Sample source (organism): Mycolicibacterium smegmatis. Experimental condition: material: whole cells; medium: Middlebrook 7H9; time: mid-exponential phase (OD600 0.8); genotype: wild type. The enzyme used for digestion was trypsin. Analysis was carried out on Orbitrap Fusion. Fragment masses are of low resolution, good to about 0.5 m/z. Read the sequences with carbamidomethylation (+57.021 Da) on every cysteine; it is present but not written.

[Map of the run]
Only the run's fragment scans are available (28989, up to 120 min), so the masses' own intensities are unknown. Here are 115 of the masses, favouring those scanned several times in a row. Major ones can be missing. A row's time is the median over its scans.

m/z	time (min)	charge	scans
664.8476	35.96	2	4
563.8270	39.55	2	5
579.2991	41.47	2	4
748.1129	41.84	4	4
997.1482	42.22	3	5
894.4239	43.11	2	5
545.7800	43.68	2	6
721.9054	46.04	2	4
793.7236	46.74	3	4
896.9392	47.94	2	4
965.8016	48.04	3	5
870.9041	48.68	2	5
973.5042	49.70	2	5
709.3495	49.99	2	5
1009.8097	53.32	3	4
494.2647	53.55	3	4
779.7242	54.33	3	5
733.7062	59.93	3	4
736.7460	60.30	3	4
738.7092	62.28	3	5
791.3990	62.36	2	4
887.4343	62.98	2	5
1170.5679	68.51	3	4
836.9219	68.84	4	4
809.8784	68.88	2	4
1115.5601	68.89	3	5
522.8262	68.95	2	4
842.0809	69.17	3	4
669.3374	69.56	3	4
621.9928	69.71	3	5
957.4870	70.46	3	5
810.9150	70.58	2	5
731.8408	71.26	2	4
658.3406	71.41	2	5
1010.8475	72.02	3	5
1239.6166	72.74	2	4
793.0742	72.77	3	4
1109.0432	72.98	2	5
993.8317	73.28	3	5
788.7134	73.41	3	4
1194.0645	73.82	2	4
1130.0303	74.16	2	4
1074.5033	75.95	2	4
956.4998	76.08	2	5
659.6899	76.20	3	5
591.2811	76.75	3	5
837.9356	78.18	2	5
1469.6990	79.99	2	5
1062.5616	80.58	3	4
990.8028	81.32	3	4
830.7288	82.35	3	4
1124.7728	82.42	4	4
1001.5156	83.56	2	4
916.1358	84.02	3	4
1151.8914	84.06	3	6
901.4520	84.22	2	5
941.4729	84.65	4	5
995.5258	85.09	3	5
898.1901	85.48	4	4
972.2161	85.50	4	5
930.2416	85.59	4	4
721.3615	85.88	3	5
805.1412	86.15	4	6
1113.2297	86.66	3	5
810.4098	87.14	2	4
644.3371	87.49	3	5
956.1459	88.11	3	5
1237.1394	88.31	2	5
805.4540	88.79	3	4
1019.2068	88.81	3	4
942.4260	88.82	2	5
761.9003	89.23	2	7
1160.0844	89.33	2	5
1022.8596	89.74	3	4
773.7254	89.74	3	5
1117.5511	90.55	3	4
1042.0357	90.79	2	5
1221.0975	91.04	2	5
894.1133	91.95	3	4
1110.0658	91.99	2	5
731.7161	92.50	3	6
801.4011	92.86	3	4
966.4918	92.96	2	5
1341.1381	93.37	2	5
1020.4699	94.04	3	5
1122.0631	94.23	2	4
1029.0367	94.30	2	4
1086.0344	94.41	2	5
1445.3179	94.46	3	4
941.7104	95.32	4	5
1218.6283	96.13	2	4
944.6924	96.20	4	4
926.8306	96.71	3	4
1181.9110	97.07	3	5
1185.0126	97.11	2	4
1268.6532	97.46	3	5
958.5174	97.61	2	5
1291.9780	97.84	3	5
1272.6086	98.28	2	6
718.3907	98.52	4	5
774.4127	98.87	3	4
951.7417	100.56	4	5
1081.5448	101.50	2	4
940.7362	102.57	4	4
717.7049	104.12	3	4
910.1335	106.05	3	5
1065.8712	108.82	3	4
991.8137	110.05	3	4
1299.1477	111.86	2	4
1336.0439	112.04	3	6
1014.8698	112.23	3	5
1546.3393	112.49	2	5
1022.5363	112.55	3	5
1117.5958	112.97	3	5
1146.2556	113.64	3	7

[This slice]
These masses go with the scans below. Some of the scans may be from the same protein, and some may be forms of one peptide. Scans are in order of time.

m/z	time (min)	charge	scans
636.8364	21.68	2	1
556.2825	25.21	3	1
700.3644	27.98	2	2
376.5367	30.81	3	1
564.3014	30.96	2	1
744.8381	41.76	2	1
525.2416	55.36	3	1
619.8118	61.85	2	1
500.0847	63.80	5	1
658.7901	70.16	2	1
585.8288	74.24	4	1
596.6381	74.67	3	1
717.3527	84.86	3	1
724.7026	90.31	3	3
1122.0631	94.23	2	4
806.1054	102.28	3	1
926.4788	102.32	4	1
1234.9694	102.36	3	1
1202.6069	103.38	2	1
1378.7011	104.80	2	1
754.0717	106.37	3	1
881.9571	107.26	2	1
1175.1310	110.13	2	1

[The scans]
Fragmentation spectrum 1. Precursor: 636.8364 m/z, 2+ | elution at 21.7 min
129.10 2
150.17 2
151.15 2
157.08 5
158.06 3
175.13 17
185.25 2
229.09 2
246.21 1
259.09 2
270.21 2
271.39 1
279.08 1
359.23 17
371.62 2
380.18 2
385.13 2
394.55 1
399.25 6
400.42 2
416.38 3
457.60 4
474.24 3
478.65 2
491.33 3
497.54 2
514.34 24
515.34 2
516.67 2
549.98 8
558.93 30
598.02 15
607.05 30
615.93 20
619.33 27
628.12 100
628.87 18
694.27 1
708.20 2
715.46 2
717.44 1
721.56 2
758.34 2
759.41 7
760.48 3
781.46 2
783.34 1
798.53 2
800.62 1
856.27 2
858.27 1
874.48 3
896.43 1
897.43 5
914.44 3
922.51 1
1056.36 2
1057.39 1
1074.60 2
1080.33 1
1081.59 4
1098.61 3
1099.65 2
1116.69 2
Possible peptides:
- RLEDERDIAR: secure
Fragment ions:
628.12,parent-H2O²⁺
558.93,y9²⁺
514.34,b4
175.13,y1
359.23,y3
549.98,b9²⁺ or y9-H2O²⁺
759.41,y6
399.25,b3
157.08,y1-H2O
897.43,b7-NH3
1081.59,b9-NH3
474.24,y4
914.44,b7
874.48,y7
760.48,y6 M+1
1116.69,y9
129.10,a1
515.34,b4 M+1
229.09,y2-NH3
246.21,y2

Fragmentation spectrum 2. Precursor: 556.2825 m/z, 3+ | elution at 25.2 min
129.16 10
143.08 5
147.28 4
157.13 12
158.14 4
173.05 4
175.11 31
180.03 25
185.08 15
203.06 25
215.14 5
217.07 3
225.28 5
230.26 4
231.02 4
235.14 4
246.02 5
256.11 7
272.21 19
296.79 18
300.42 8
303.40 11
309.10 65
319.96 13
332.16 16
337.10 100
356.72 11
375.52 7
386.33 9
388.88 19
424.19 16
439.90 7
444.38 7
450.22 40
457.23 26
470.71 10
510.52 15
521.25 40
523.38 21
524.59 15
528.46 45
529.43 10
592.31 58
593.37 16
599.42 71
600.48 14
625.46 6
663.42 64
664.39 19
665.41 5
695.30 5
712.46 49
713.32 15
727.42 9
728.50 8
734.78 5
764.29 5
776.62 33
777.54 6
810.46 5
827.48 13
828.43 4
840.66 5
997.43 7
Possible peptides:
- RPVAVM[+15.9949]GLDSDTHPR: secure
Fragment ions:
712.46,y6
175.11,y1
523.38,b5
272.21,y2
424.19,b4
510.52,y4
713.32,y6 M+1
827.48,y7
157.13,y1-H2O
356.72,y6²⁺
129.16,a1
470.71,y8²⁺
727.42,b7
997.43,y9
625.46,y5
840.66,b8
695.30,y6-NH3
828.43,y7 M+1

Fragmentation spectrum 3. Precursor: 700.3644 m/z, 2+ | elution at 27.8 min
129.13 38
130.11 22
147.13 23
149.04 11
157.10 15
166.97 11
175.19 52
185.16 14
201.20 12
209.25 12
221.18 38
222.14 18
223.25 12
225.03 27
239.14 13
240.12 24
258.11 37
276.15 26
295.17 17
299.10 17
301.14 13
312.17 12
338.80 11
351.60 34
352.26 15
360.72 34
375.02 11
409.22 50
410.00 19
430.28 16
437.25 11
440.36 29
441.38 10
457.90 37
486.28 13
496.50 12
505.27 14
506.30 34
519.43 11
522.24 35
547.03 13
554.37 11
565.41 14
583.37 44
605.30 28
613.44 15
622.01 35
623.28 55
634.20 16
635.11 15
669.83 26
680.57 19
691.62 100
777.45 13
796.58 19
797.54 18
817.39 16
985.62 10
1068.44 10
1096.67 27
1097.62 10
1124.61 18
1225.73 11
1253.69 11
Possible peptides:
- RSYDTPPPPIEK: secure
Fragment ions:
691.62,parent-H2O²⁺
623.28,b5
409.22,b7²⁺
583.37,y5
129.13,a1
457.90,b8²⁺
258.11,y2-H2O
522.24,b4
506.30,b9²⁺
360.72,b6²⁺
605.30,b5-H2O
276.15,y2
147.13,y1
1124.61,b10
817.39,b7
505.27,b4-NH3
777.45,y7
486.28,y4
1253.69,b11

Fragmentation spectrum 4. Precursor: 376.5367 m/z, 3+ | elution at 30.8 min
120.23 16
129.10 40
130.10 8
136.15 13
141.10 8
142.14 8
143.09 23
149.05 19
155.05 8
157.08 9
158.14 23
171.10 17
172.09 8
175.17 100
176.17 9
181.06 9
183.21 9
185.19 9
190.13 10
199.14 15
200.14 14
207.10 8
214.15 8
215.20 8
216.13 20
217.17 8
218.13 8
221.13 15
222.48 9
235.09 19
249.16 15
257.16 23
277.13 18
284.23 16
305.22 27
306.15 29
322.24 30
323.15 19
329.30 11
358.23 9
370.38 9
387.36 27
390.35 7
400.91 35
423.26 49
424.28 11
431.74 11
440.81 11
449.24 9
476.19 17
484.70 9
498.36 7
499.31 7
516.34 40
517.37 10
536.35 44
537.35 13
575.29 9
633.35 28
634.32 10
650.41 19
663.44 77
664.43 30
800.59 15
Possible peptides:
- AAANHFELVR: secure
Fragment ions:
175.17,y1
663.44,y5
516.34,y4
400.91,y6²⁺
664.43,y5 M+1
387.36,y3
143.09,b2
257.16,y2-NH3
158.14,y1-NH3
120.23,imm. F
517.37,y4 M+1
214.15,b3
498.36,y4-H2O

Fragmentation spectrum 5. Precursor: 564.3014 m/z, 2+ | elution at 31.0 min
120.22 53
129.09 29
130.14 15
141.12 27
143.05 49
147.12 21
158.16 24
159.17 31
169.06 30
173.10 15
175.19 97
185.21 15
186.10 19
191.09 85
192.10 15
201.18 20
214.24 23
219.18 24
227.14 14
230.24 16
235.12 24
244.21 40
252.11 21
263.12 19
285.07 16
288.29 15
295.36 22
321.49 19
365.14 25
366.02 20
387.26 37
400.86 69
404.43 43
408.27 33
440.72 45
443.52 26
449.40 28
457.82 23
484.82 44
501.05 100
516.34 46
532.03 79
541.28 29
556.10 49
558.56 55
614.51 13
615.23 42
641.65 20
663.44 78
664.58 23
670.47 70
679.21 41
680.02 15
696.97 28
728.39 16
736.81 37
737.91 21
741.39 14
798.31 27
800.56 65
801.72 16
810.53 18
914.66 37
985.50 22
The same neutral mass as scan 4, at another charge and at about the same time. Shared peaks include that scan's b2, b3, y1, y3, y4, y5 and y6²⁺.
Possible peptides:
- AAANHFELVR: secure
Fragment ions:
175.19,y1
663.44,y5
400.86,y6²⁺
800.56,y6
120.22,imm. F
143.05,b2
516.34,y4
387.26,y3
914.66,y7
158.16,y1-NH3
664.58,y5 M+1
457.82,y7²⁺
214.24,b3
985.50,y8
186.10,a3
801.72,y6 M+1
741.39,b7

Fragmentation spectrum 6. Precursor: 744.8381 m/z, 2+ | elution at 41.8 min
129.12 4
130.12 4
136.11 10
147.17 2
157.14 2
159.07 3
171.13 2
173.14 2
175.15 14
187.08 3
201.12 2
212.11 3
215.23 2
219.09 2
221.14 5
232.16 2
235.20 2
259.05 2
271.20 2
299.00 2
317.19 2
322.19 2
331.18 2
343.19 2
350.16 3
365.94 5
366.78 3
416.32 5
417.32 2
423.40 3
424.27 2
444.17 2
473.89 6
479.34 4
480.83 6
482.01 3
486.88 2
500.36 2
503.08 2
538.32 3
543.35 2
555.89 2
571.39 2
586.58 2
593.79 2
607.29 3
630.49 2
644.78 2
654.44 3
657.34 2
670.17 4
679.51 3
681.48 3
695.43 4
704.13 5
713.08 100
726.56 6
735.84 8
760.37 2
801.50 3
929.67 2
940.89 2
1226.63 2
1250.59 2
Possible peptides:
- YGEEQFM[+15.9949]AWRR: secure
Fragment ions:
175.15,y1
735.84,parent-H2O²⁺
221.14,b2
479.34,b4
607.29,b5
350.16,b3
159.07,imm. W
571.39,y4-NH3
500.36,y3-NH3
157.14,y1-H2O
1250.59,y9-H2O
322.19,a3

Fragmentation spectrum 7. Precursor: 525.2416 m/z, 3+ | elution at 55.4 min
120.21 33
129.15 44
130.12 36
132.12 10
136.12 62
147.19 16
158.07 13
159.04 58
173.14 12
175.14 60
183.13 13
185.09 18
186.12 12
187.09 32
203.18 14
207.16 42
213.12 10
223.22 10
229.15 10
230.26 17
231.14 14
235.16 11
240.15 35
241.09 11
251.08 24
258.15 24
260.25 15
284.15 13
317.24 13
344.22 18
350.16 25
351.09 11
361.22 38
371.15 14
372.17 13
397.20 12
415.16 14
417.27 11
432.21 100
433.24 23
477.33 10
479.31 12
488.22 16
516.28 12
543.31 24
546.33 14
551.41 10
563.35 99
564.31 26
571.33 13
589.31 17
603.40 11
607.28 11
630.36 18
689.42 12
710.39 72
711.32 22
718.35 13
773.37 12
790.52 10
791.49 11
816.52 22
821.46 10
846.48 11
Possible peptides:
- EKYGEEQFMAWR: secure
Fragment ions:
432.21,y3
563.35,y4
710.39,y5
136.12,imm. Y
175.14,y1
159.04,imm. W
361.22,y2
120.21,imm. F
564.31,y4 M+1
258.15,b2
433.24,y3 M+1
711.32,y5 M+1
344.22,y2-NH3
589.31,b5-H2O
718.35,b6-H2O
158.07,y1-NH3
607.28,b5 or b10²⁺

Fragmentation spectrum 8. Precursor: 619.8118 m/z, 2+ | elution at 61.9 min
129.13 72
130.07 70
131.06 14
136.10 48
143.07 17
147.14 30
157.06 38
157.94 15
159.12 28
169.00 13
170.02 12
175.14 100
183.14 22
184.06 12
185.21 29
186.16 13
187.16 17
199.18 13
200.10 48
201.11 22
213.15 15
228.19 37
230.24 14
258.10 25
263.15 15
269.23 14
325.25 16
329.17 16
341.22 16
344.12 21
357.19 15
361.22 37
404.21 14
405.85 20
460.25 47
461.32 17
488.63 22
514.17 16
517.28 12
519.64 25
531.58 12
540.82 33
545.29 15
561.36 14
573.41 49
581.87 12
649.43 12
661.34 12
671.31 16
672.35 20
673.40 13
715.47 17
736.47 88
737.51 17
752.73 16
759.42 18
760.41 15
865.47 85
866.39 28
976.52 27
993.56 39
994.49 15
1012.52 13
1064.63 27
Possible peptides:
- SSAQEYLVWR: secure
Fragment ions:
175.14,y1 or b2
736.47,y5
865.47,y6
573.41,y4
136.10,imm. Y
460.25,y3
993.56,y7
157.06,b2-H2O or y1-H2O
228.19,b3-H2O
361.22,y2
147.14,a2
159.12,imm. W
866.39,y6 M+1
976.52,y7-NH3
1064.63,y8
461.32,y3 M+1
737.51,y5 M+1
994.49,y7 M+1
357.19,b4-NH3

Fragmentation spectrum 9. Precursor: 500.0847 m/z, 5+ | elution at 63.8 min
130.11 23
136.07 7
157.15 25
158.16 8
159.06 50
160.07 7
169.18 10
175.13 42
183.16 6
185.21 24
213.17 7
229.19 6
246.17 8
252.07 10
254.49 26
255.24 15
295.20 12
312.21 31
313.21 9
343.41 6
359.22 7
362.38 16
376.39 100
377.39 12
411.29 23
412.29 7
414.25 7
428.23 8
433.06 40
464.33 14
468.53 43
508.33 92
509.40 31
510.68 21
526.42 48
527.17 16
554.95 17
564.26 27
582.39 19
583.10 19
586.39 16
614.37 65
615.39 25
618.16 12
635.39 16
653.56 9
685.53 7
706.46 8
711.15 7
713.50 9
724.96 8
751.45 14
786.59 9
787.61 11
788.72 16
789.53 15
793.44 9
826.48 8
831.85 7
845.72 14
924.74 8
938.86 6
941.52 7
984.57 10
Possible peptides:
- RAITTAHLALDAADRLWIPVHR: secure
Fragment ions:
376.39,b7²⁺
508.33,y4
614.37,b6
159.06,imm. W
526.42,b15³⁺ or b5-NH3
468.53,b9²⁺
175.13,y1
433.06,b8²⁺
312.21,y2
509.40,y4 M+1
564.26,b16³⁺
615.39,b6 M+1
411.29,y3
582.39,b11²⁺
586.39,a6
845.72,b16²⁺
751.45,b7
618.16,b12²⁺
295.20,y2-NH3
653.56,b13²⁺
724.96,y12²⁺
412.29,y3 M+1
711.15,b14²⁺

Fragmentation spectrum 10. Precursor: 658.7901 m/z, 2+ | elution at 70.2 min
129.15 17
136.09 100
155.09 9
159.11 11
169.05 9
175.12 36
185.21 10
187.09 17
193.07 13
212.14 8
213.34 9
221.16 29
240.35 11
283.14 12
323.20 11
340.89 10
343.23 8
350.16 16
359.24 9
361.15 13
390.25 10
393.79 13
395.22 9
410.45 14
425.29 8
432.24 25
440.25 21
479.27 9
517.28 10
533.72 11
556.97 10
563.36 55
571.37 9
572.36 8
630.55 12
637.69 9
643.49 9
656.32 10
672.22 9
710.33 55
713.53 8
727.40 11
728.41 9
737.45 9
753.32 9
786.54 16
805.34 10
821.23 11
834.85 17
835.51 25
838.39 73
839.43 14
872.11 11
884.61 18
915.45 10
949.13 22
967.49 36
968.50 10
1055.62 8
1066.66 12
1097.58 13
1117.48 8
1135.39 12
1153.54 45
Against scan 7, the neutral mass is about 257.14 Da lighter. Recurring here: scan 7's y1, y2, y3, y4 and y5.
Possible peptides:
- YGEEQFMAWR: secure
Fragment ions:
838.39,y6
710.33,y5
563.36,y4
1153.54,y9
967.49,y7
175.12,y1
221.16,b2
432.24,y3
350.16,b3
839.43,y6 M+1
193.07,a2
361.15,y2
159.11,imm. W
968.50,y7 M+1
479.27,b4
343.23,y2-H2O

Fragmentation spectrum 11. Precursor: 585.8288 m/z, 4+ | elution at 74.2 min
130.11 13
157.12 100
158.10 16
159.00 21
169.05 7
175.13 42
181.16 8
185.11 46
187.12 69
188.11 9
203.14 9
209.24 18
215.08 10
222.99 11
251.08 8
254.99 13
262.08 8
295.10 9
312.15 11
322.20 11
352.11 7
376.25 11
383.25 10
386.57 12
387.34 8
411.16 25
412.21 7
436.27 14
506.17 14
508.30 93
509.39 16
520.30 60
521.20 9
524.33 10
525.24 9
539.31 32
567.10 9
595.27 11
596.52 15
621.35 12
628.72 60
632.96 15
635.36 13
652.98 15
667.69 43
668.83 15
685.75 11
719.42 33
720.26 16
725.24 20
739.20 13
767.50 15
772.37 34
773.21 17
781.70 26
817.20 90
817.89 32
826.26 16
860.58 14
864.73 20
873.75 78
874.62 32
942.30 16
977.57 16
Against scan 9, this peptide measures about 156.10 Da lighter. Recurring here: scan 9's y1, y2, y3, y4 and y12²⁺. Moved by the same mass, divided by the ion's charge: that scan's b7 to 595.27 (b6 here), b14²⁺ to 632.96 (b13²⁺ here), b16²⁺ to 767.50 (b15²⁺ here).
Possible peptides:
- AITTAHLALDAADRLWIPVHR: secure
Fragment ions:
157.12,a2 or y1-H2O
508.30,y4
817.20,y14²⁺
873.75,y15²⁺
628.72,y16³⁺
185.11,b2
667.69,y11²⁺
175.13,y1
719.42,y19³⁺
781.70,y13²⁺
411.16,y3
159.00,imm. W
725.24,y12²⁺
942.30,y16²⁺
509.39,y4 M+1
977.57,y17²⁺
767.50,b15²⁺
632.96,b13²⁺
596.52,y9²⁺
860.58,b16²⁺
621.35,y5
312.15,y2
595.27,b6
295.10,y2-NH3
412.21,y3 M+1

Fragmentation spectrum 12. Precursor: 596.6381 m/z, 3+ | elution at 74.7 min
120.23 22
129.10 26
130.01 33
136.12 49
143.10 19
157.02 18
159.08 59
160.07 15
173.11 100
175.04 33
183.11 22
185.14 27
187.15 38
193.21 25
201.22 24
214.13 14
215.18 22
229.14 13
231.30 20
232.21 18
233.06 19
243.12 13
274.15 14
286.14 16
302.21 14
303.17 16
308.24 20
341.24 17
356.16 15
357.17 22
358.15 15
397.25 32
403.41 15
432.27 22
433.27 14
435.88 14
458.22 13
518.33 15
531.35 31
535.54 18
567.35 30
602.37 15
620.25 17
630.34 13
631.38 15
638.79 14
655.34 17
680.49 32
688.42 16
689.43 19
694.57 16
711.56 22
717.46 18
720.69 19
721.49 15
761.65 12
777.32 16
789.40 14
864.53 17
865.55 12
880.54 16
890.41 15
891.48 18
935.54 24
Possible peptides:
- MTEEQFDQVIAVHLK: probable
Fragment ions:
680.49,y6
397.25,y3
567.35,y5
129.10,y1-H2O
215.18,b2-H2O
120.23,imm. F
233.06,b2
243.12,y2-NH3

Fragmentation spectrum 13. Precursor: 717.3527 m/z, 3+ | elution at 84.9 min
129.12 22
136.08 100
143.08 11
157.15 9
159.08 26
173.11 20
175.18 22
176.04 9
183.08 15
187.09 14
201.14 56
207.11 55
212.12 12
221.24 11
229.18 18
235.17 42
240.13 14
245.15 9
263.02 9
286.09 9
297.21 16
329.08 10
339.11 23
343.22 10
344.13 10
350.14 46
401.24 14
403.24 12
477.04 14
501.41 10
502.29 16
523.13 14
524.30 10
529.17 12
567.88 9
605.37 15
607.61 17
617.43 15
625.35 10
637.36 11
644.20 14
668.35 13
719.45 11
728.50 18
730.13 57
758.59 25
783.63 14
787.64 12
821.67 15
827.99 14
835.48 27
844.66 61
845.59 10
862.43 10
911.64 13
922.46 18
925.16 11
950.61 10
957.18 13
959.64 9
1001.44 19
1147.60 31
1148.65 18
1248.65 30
Possible peptides:
- YADIDGGPLTECLKDVVER: secure
Fragment ions:
136.08,imm. Y
844.66,y15²⁺
730.13,y12²⁺
207.11,a2
350.14,b3
235.17,b2
1147.60,y9
1248.65,y10
835.48,y15-H2O²⁺
758.59,y13²⁺ or b14-H2O²⁺
175.18,y1
1148.65,y9 M+1
502.29,y4
617.43,y5
403.24,y3
157.15,y1-H2O

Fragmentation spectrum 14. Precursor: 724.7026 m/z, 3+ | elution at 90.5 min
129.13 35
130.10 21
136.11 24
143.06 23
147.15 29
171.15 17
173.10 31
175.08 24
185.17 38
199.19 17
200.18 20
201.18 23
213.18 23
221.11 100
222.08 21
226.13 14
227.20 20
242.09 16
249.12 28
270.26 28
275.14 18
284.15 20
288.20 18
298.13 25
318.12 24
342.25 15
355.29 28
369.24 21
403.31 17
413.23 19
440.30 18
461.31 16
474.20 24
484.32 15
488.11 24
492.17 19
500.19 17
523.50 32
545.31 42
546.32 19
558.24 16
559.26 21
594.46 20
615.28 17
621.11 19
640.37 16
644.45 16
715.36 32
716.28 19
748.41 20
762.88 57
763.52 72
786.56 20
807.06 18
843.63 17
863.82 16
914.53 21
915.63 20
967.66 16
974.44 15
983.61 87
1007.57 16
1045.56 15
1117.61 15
Possible peptides:
- IGGEYLDPEAAAAGAAAVAAQGAK: secure
Fragment ions:
545.31,y6
129.13,y1-H2O
523.50,b10²⁺
715.36,y8
147.15,y1
136.11,imm. Y
474.20,y5
143.06,a2
201.18,y2-NH3
914.53,y11
594.46,b12²⁺
200.18,a3 or y2-H2O
748.41,b7
786.56,y9
716.28,y8 M+1
546.32,y6 M+1
275.14,y3
171.15,b2
615.28,b6-H2O
403.31,y4
644.45,y7
1045.56,b10
974.44,b9

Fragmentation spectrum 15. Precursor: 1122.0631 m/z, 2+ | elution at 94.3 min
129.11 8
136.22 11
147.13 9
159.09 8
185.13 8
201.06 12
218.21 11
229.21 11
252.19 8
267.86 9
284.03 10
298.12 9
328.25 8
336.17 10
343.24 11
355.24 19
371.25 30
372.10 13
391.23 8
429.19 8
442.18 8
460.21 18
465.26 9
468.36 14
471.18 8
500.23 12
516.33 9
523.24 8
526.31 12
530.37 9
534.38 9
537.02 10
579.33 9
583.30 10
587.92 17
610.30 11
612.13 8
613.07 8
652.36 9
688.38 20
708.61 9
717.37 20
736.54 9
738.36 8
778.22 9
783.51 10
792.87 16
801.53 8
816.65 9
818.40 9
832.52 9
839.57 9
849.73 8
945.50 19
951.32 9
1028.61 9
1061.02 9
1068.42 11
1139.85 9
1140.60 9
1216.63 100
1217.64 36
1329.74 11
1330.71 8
Possible peptides:
- ATESAEVILLPGTEDQEVWR: probable
Fragment ions:
1216.63,y10
1217.64,y10 M+1
371.25,b4-H2O
717.37,y5
688.38,b7
460.21,b5 or y3
343.24,y2-H2O
1329.74,y11
783.51,b8-H2O
832.52,y6
801.53,b8
159.09,imm. W
442.18,b5-H2O
1330.71,y11 M+1

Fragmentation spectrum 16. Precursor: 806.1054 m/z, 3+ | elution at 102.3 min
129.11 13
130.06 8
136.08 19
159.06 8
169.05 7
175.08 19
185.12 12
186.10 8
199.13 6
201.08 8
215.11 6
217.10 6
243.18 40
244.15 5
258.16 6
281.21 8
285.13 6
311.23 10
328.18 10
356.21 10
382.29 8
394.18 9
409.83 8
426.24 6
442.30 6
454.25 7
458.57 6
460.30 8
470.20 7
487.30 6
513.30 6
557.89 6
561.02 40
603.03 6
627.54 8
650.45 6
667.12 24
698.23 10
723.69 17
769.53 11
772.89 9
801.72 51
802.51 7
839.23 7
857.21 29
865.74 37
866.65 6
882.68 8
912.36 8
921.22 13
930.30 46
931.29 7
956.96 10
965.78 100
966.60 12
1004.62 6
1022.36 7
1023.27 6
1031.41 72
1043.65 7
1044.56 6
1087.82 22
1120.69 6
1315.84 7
Possible peptides:
- GGQLMAEQGVLPDVLYTSLLRR: secure
Fragment ions:
965.78,y17²⁺
1031.41,y18²⁺
801.72,y14²⁺
930.30,y16²⁺
243.18,b3
561.02,y9²⁺
865.74,y15²⁺
667.12,y11²⁺
1087.82,y19²⁺
175.08,y1
136.08,imm. Y
723.69,y12²⁺
921.22,y16-H2O²⁺
356.21,b4
956.96,y17-H2O²⁺ or y17-NH3²⁺
698.23,b14²⁺
328.18,a4
772.89,y13²⁺
627.54,y5-NH3
1043.65,b20²⁺
470.20,b5-NH3
1315.84,y11-NH3
426.24,y3-H2O
487.30,b5
1004.62,y8-NH3
215.11,a3
1120.69,y9

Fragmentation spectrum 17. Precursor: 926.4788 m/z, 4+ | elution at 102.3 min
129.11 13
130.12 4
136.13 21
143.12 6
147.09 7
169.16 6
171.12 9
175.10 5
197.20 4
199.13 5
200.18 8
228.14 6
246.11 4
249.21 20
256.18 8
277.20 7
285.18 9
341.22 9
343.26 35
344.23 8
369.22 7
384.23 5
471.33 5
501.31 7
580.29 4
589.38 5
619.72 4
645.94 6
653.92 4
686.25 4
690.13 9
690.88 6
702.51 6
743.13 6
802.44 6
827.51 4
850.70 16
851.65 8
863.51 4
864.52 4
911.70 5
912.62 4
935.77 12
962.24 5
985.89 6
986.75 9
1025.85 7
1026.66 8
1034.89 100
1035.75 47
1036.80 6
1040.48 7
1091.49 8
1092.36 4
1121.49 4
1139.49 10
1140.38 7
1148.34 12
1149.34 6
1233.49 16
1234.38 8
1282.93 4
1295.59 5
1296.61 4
Possible peptides:
- YLDGMSDEEVVGLNIPTGIPLRYDLDENLKPVK: secure
Fragment ions:
1034.89,y18²⁺
343.26,y3
136.13,imm. Y
249.21,a2
1233.49,y22²⁺
850.70,y14²⁺
129.11,y1-H2O
1148.34,y20²⁺
935.77,y16²⁺
1139.49,b10
690.13,y18³⁺
1040.48,b9
147.09,y1
1140.38,b10 M+1
277.20,b2
1295.59,b12
471.33,y4
246.11,y2
827.51,y7
1282.93,y23²⁺
1121.49,b10-H2O
1296.61,b12 M+1
580.29,b5

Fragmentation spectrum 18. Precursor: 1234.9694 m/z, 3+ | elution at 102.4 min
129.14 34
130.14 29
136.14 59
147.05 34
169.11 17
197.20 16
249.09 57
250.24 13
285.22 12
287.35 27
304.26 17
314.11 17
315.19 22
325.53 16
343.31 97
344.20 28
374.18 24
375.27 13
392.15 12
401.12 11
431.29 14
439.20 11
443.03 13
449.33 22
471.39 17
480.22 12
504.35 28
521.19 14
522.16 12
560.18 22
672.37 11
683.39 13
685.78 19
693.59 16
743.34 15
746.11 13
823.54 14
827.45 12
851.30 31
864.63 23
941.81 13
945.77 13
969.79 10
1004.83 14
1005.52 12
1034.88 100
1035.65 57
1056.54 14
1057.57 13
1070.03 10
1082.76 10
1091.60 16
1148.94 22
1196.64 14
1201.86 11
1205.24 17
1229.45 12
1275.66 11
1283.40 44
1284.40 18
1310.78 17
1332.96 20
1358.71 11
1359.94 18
The same neutral mass as scan 17, at another charge and at about the same time. Recurring here: that scan's y1, y3, y4, y7 and y18²⁺.
Possible peptides:
- YLDGMSDEEVVGLNIPTGIPLRYDLDENLKPVK: probable
Fragment ions:
1034.88,y18²⁺
343.31,y3
136.14,imm. Y
249.09,a2
129.14,y1-H2O
147.05,y1
374.18,b3-H2O
449.33,b4
471.39,y4
1091.60,y19²⁺
431.29,b4-H2O
392.15,b3
827.45,y7

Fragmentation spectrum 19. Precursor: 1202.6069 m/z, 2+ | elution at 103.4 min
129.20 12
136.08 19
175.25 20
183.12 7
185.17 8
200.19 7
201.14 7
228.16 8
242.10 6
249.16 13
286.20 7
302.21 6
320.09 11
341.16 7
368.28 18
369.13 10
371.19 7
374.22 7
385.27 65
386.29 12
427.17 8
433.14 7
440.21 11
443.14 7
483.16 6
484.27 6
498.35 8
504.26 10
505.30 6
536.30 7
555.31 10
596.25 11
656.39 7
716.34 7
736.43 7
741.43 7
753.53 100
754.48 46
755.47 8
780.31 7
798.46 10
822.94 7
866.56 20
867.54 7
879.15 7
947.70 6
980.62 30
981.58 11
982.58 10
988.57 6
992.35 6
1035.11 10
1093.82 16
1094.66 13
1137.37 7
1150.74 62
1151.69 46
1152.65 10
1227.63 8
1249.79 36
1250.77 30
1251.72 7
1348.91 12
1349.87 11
Possible peptides:
- YLDGM[+15.9949]SDEEVVGLNIPTGIPLR: secure
Fragment ions:
753.53,y7
385.27,y3
1150.74,y11
1151.69,y11 M+1
754.48,y7 M+1
1249.79,y12
1250.77,y12 M+1
980.62,y9
175.25,y1
866.56,y8
368.28,y3-NH3
1093.82,y10
249.16,a2
1094.66,y10 M+1
386.29,y3 M+1
1348.91,y13
596.25,b5
1349.87,y13 M+1
981.58,y9 M+1
555.31,y5
798.46,b7
498.35,y4
374.22,b3-H2O
736.43,y7-NH3
780.31,b7-H2O
1137.37,b10-H2O
867.54,y8 M+1
656.39,y6

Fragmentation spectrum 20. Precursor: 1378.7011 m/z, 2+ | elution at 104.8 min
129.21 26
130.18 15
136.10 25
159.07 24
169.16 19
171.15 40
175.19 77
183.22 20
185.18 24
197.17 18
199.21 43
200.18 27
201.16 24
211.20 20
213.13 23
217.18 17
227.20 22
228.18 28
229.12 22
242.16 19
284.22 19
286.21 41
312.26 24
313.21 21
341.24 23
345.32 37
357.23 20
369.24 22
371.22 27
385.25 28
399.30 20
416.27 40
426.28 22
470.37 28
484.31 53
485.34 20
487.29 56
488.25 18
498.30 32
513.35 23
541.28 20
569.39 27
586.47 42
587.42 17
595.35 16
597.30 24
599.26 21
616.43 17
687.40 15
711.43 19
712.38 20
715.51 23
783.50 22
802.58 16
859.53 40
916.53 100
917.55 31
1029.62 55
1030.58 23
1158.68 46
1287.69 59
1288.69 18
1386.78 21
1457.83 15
Possible peptides:
- VVLGDLNSEATEAAVEELGGSEVAAAVR: secure
Fragment ions:
916.53,y10
175.19,y1
1287.69,y13
487.29,y5
1029.62,y11
484.31,b5
1158.68,y12
199.21,b2
586.47,y6
416.27,y4
859.53,y9
171.15,a2
345.32,y3
917.55,y10 M+1
470.37,y5-NH3
569.39,a6 or y6-NH3
312.26,b3
597.30,b6
341.24,a4
715.51,y7
1030.58,y11 M+1
369.24,b4
1386.78,y14
485.34,b5 M+1
399.30,y4-NH3
711.43,b7
284.22,a3
488.25,y5 M+1
1288.69,y13 M+1
587.42,y6 M+1
802.58,y8
1457.83,y15

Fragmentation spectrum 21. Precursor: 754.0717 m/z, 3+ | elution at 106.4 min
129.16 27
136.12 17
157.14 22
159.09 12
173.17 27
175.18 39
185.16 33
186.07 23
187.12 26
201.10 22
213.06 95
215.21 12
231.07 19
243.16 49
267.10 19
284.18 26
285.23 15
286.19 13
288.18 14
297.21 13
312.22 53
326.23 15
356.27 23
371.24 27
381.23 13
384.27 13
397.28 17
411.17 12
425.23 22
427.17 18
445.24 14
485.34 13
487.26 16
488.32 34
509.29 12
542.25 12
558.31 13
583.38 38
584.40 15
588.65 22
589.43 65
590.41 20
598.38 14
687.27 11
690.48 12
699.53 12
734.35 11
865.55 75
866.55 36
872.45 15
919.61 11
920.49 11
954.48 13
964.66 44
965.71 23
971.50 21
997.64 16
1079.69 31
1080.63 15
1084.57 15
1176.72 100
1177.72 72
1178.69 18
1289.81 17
Against scan 16, the neutral mass is about 156.10 Da lighter. Shared peaks include that scan's b3, b4, b5 and y1. Shifted by that mass: scan 16's y9 to 964.66 (y8 here).
Possible peptides:
- GGQLMAEQGVLPDVLYTSLLR: secure
Fragment ions:
1176.72,y10
865.55,y7
1177.72,y10 M+1
589.43,y5
243.16,b3
964.66,y8
175.18,y1
866.55,y7 M+1
488.32,y4
1079.69,y9
965.71,y8 M+1
356.27,b4
157.14,y1-H2O
971.50,b10
590.41,y5 M+1
1289.81,y11
136.12,imm. Y
487.26,b5
1084.57,b11
872.45,b9
1080.63,y9 M+1
288.18,y2
558.31,b6
384.27,y3-NH3
215.21,a3
687.27,b7

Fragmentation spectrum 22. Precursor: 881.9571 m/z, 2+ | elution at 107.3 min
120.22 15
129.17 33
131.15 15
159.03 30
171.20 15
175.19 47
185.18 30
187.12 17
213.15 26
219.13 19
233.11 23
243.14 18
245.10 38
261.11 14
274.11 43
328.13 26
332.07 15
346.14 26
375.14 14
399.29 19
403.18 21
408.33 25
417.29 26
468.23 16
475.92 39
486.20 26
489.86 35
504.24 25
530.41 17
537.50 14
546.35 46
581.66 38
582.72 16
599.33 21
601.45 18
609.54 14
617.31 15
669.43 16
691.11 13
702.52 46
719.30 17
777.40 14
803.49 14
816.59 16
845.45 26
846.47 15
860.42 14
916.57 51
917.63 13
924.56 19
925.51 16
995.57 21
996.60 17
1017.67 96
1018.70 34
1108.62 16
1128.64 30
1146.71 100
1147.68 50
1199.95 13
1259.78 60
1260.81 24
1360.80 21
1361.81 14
Possible peptides:
- SADETLETTITALLER: secure
Fragment ions:
1146.71,y10
1017.67,y9
1259.78,y11
916.57,y8
1147.68,y10 M+1
175.19,y1
702.52,y6
274.11,b3
1018.70,y9 M+1
159.03,b2
1128.64,y10-H2O
417.29,y3
486.20,b5-H2O
504.24,b5
1260.81,y11 M+1
1360.80,y12
403.18,b4
599.33,b6-H2O
399.29,y3-H2O
601.45,y5
530.41,y4
131.15,a2
617.31,b6
375.14,a4
1361.81,y12 M+1
917.63,y8 M+1

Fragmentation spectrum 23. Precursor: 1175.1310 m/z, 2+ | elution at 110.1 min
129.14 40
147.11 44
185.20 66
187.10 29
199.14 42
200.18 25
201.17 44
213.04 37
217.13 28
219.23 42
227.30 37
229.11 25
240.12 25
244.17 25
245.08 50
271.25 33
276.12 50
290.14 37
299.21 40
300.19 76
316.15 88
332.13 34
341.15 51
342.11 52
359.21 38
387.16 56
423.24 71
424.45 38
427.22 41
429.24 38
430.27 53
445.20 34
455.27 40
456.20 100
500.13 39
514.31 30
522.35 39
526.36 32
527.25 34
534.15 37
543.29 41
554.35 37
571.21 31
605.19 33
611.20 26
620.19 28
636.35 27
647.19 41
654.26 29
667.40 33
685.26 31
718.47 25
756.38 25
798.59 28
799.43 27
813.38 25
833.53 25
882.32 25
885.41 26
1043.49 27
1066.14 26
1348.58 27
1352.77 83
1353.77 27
Possible peptides:
- LLSEPDQDVPDEVVQAAIAVLK: probable
Fragment ions:
1352.77,y13
430.27,y4
341.15,y3-H2O
147.11,y1
199.14,a2
543.29,y5
129.14,y1-H2O
522.35,b5-H2O
359.21,y3
227.30,b2
667.40,y7-H2O
685.26,y7
1353.77,y13 M+1
813.38,y8

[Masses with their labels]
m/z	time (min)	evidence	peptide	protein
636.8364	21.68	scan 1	RLEDERDIAR	SnoaL-like domain-containing protein (I7FCP2)
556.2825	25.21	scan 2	RPVAVM[+15.9949]GLDSDTHPR	DNA 3'-5' helicase (I7GFW3)
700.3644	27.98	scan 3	RSYDTPPPPIEK	gpmA
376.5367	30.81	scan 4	AAANHFELVR	SnoaL-like domain-containing protein (I7FCP2)
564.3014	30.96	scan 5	AAANHFELVR	SnoaL-like domain-containing protein (I7FCP2)
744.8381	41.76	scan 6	YGEEQFM[+15.9949]AWRR	gpmA
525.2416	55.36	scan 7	EKYGEEQFMAWR	gpmA
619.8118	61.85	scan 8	SSAQEYLVWR	SnoaL-like domain-containing protein (I7FCP2)
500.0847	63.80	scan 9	RAITTAHLALDAADRLWIPVHR	gpmA
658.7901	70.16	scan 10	YGEEQFMAWR	gpmA
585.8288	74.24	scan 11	AITTAHLALDAADRLWIPVHR	gpmA
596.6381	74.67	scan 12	MTEEQFDQVIAVHLK	fabG2
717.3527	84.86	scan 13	YADIDGGPLTECLKDVVER	gpmA
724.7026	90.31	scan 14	IGGEYLDPEAAAAGAAAVAAQGAK	gpmA
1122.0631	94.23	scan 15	ATESAEVILLPGTEDQEVWR	DNA 3'-5' helicase (I7GFW3)
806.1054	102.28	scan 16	GGQLMAEQGVLPDVLYTSLLRR	gpmA
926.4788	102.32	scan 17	YLDGMSDEEVVGLNIPTGIPLRYDLDENLKPVK	gpmA
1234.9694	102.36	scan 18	YLDGMSDEEVVGLNIPTGIPLRYDLDENLKPVK	gpmA
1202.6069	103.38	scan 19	YLDGM[+15.9949]SDEEVVGLNIPTGIPLR	gpmA
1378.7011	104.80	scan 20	VVLGDLNSEATEAAVEELGGSEVAAAVR	fabG2
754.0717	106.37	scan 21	GGQLMAEQGVLPDVLYTSLLR	gpmA
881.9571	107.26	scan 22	SADETLETTITALLER	SnoaL-like domain-containing protein (I7FCP2)
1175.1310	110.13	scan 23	LLSEPDQDVPDEVVQAAIAVLK	DNA 3'-5' helicase (I7GFW3)

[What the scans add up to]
- Scans 1, 4, 5, 8 and 22: 4 peptides of SnoaL-like domain-containing protein (MSMEI_2826, I7FCP2). These scans cover residues 21-36, 39-48 and 149-168 of its 206 residues.
- Scans 2, 15 and 23: 3 peptides of DNA 3'-5' helicase (MSMEI_5776, I7GFW3). These scans cover residues 337-356, 555-576 and 583-597 of its 691 residues.
- Scans 3, 6, 7, 9, 10, 11, 13, 14, 16, 17, 18, 19 and 21: 12 peptides of 2,3-bisphosphoglycerate-dependent phosphoglycerate mutase (gpmA, A0QR00). These scans cover residues 39-81, 103-126, 138-156 and 190-246 of its 247 residues.
- Scans 12 and 20: 2 peptides of 3-oxoacyl-acyl-carrier protein reductase fabG2 (fabG2, I7G7I4). These scans cover residues 33-60 and 101-115 of its 246 residues.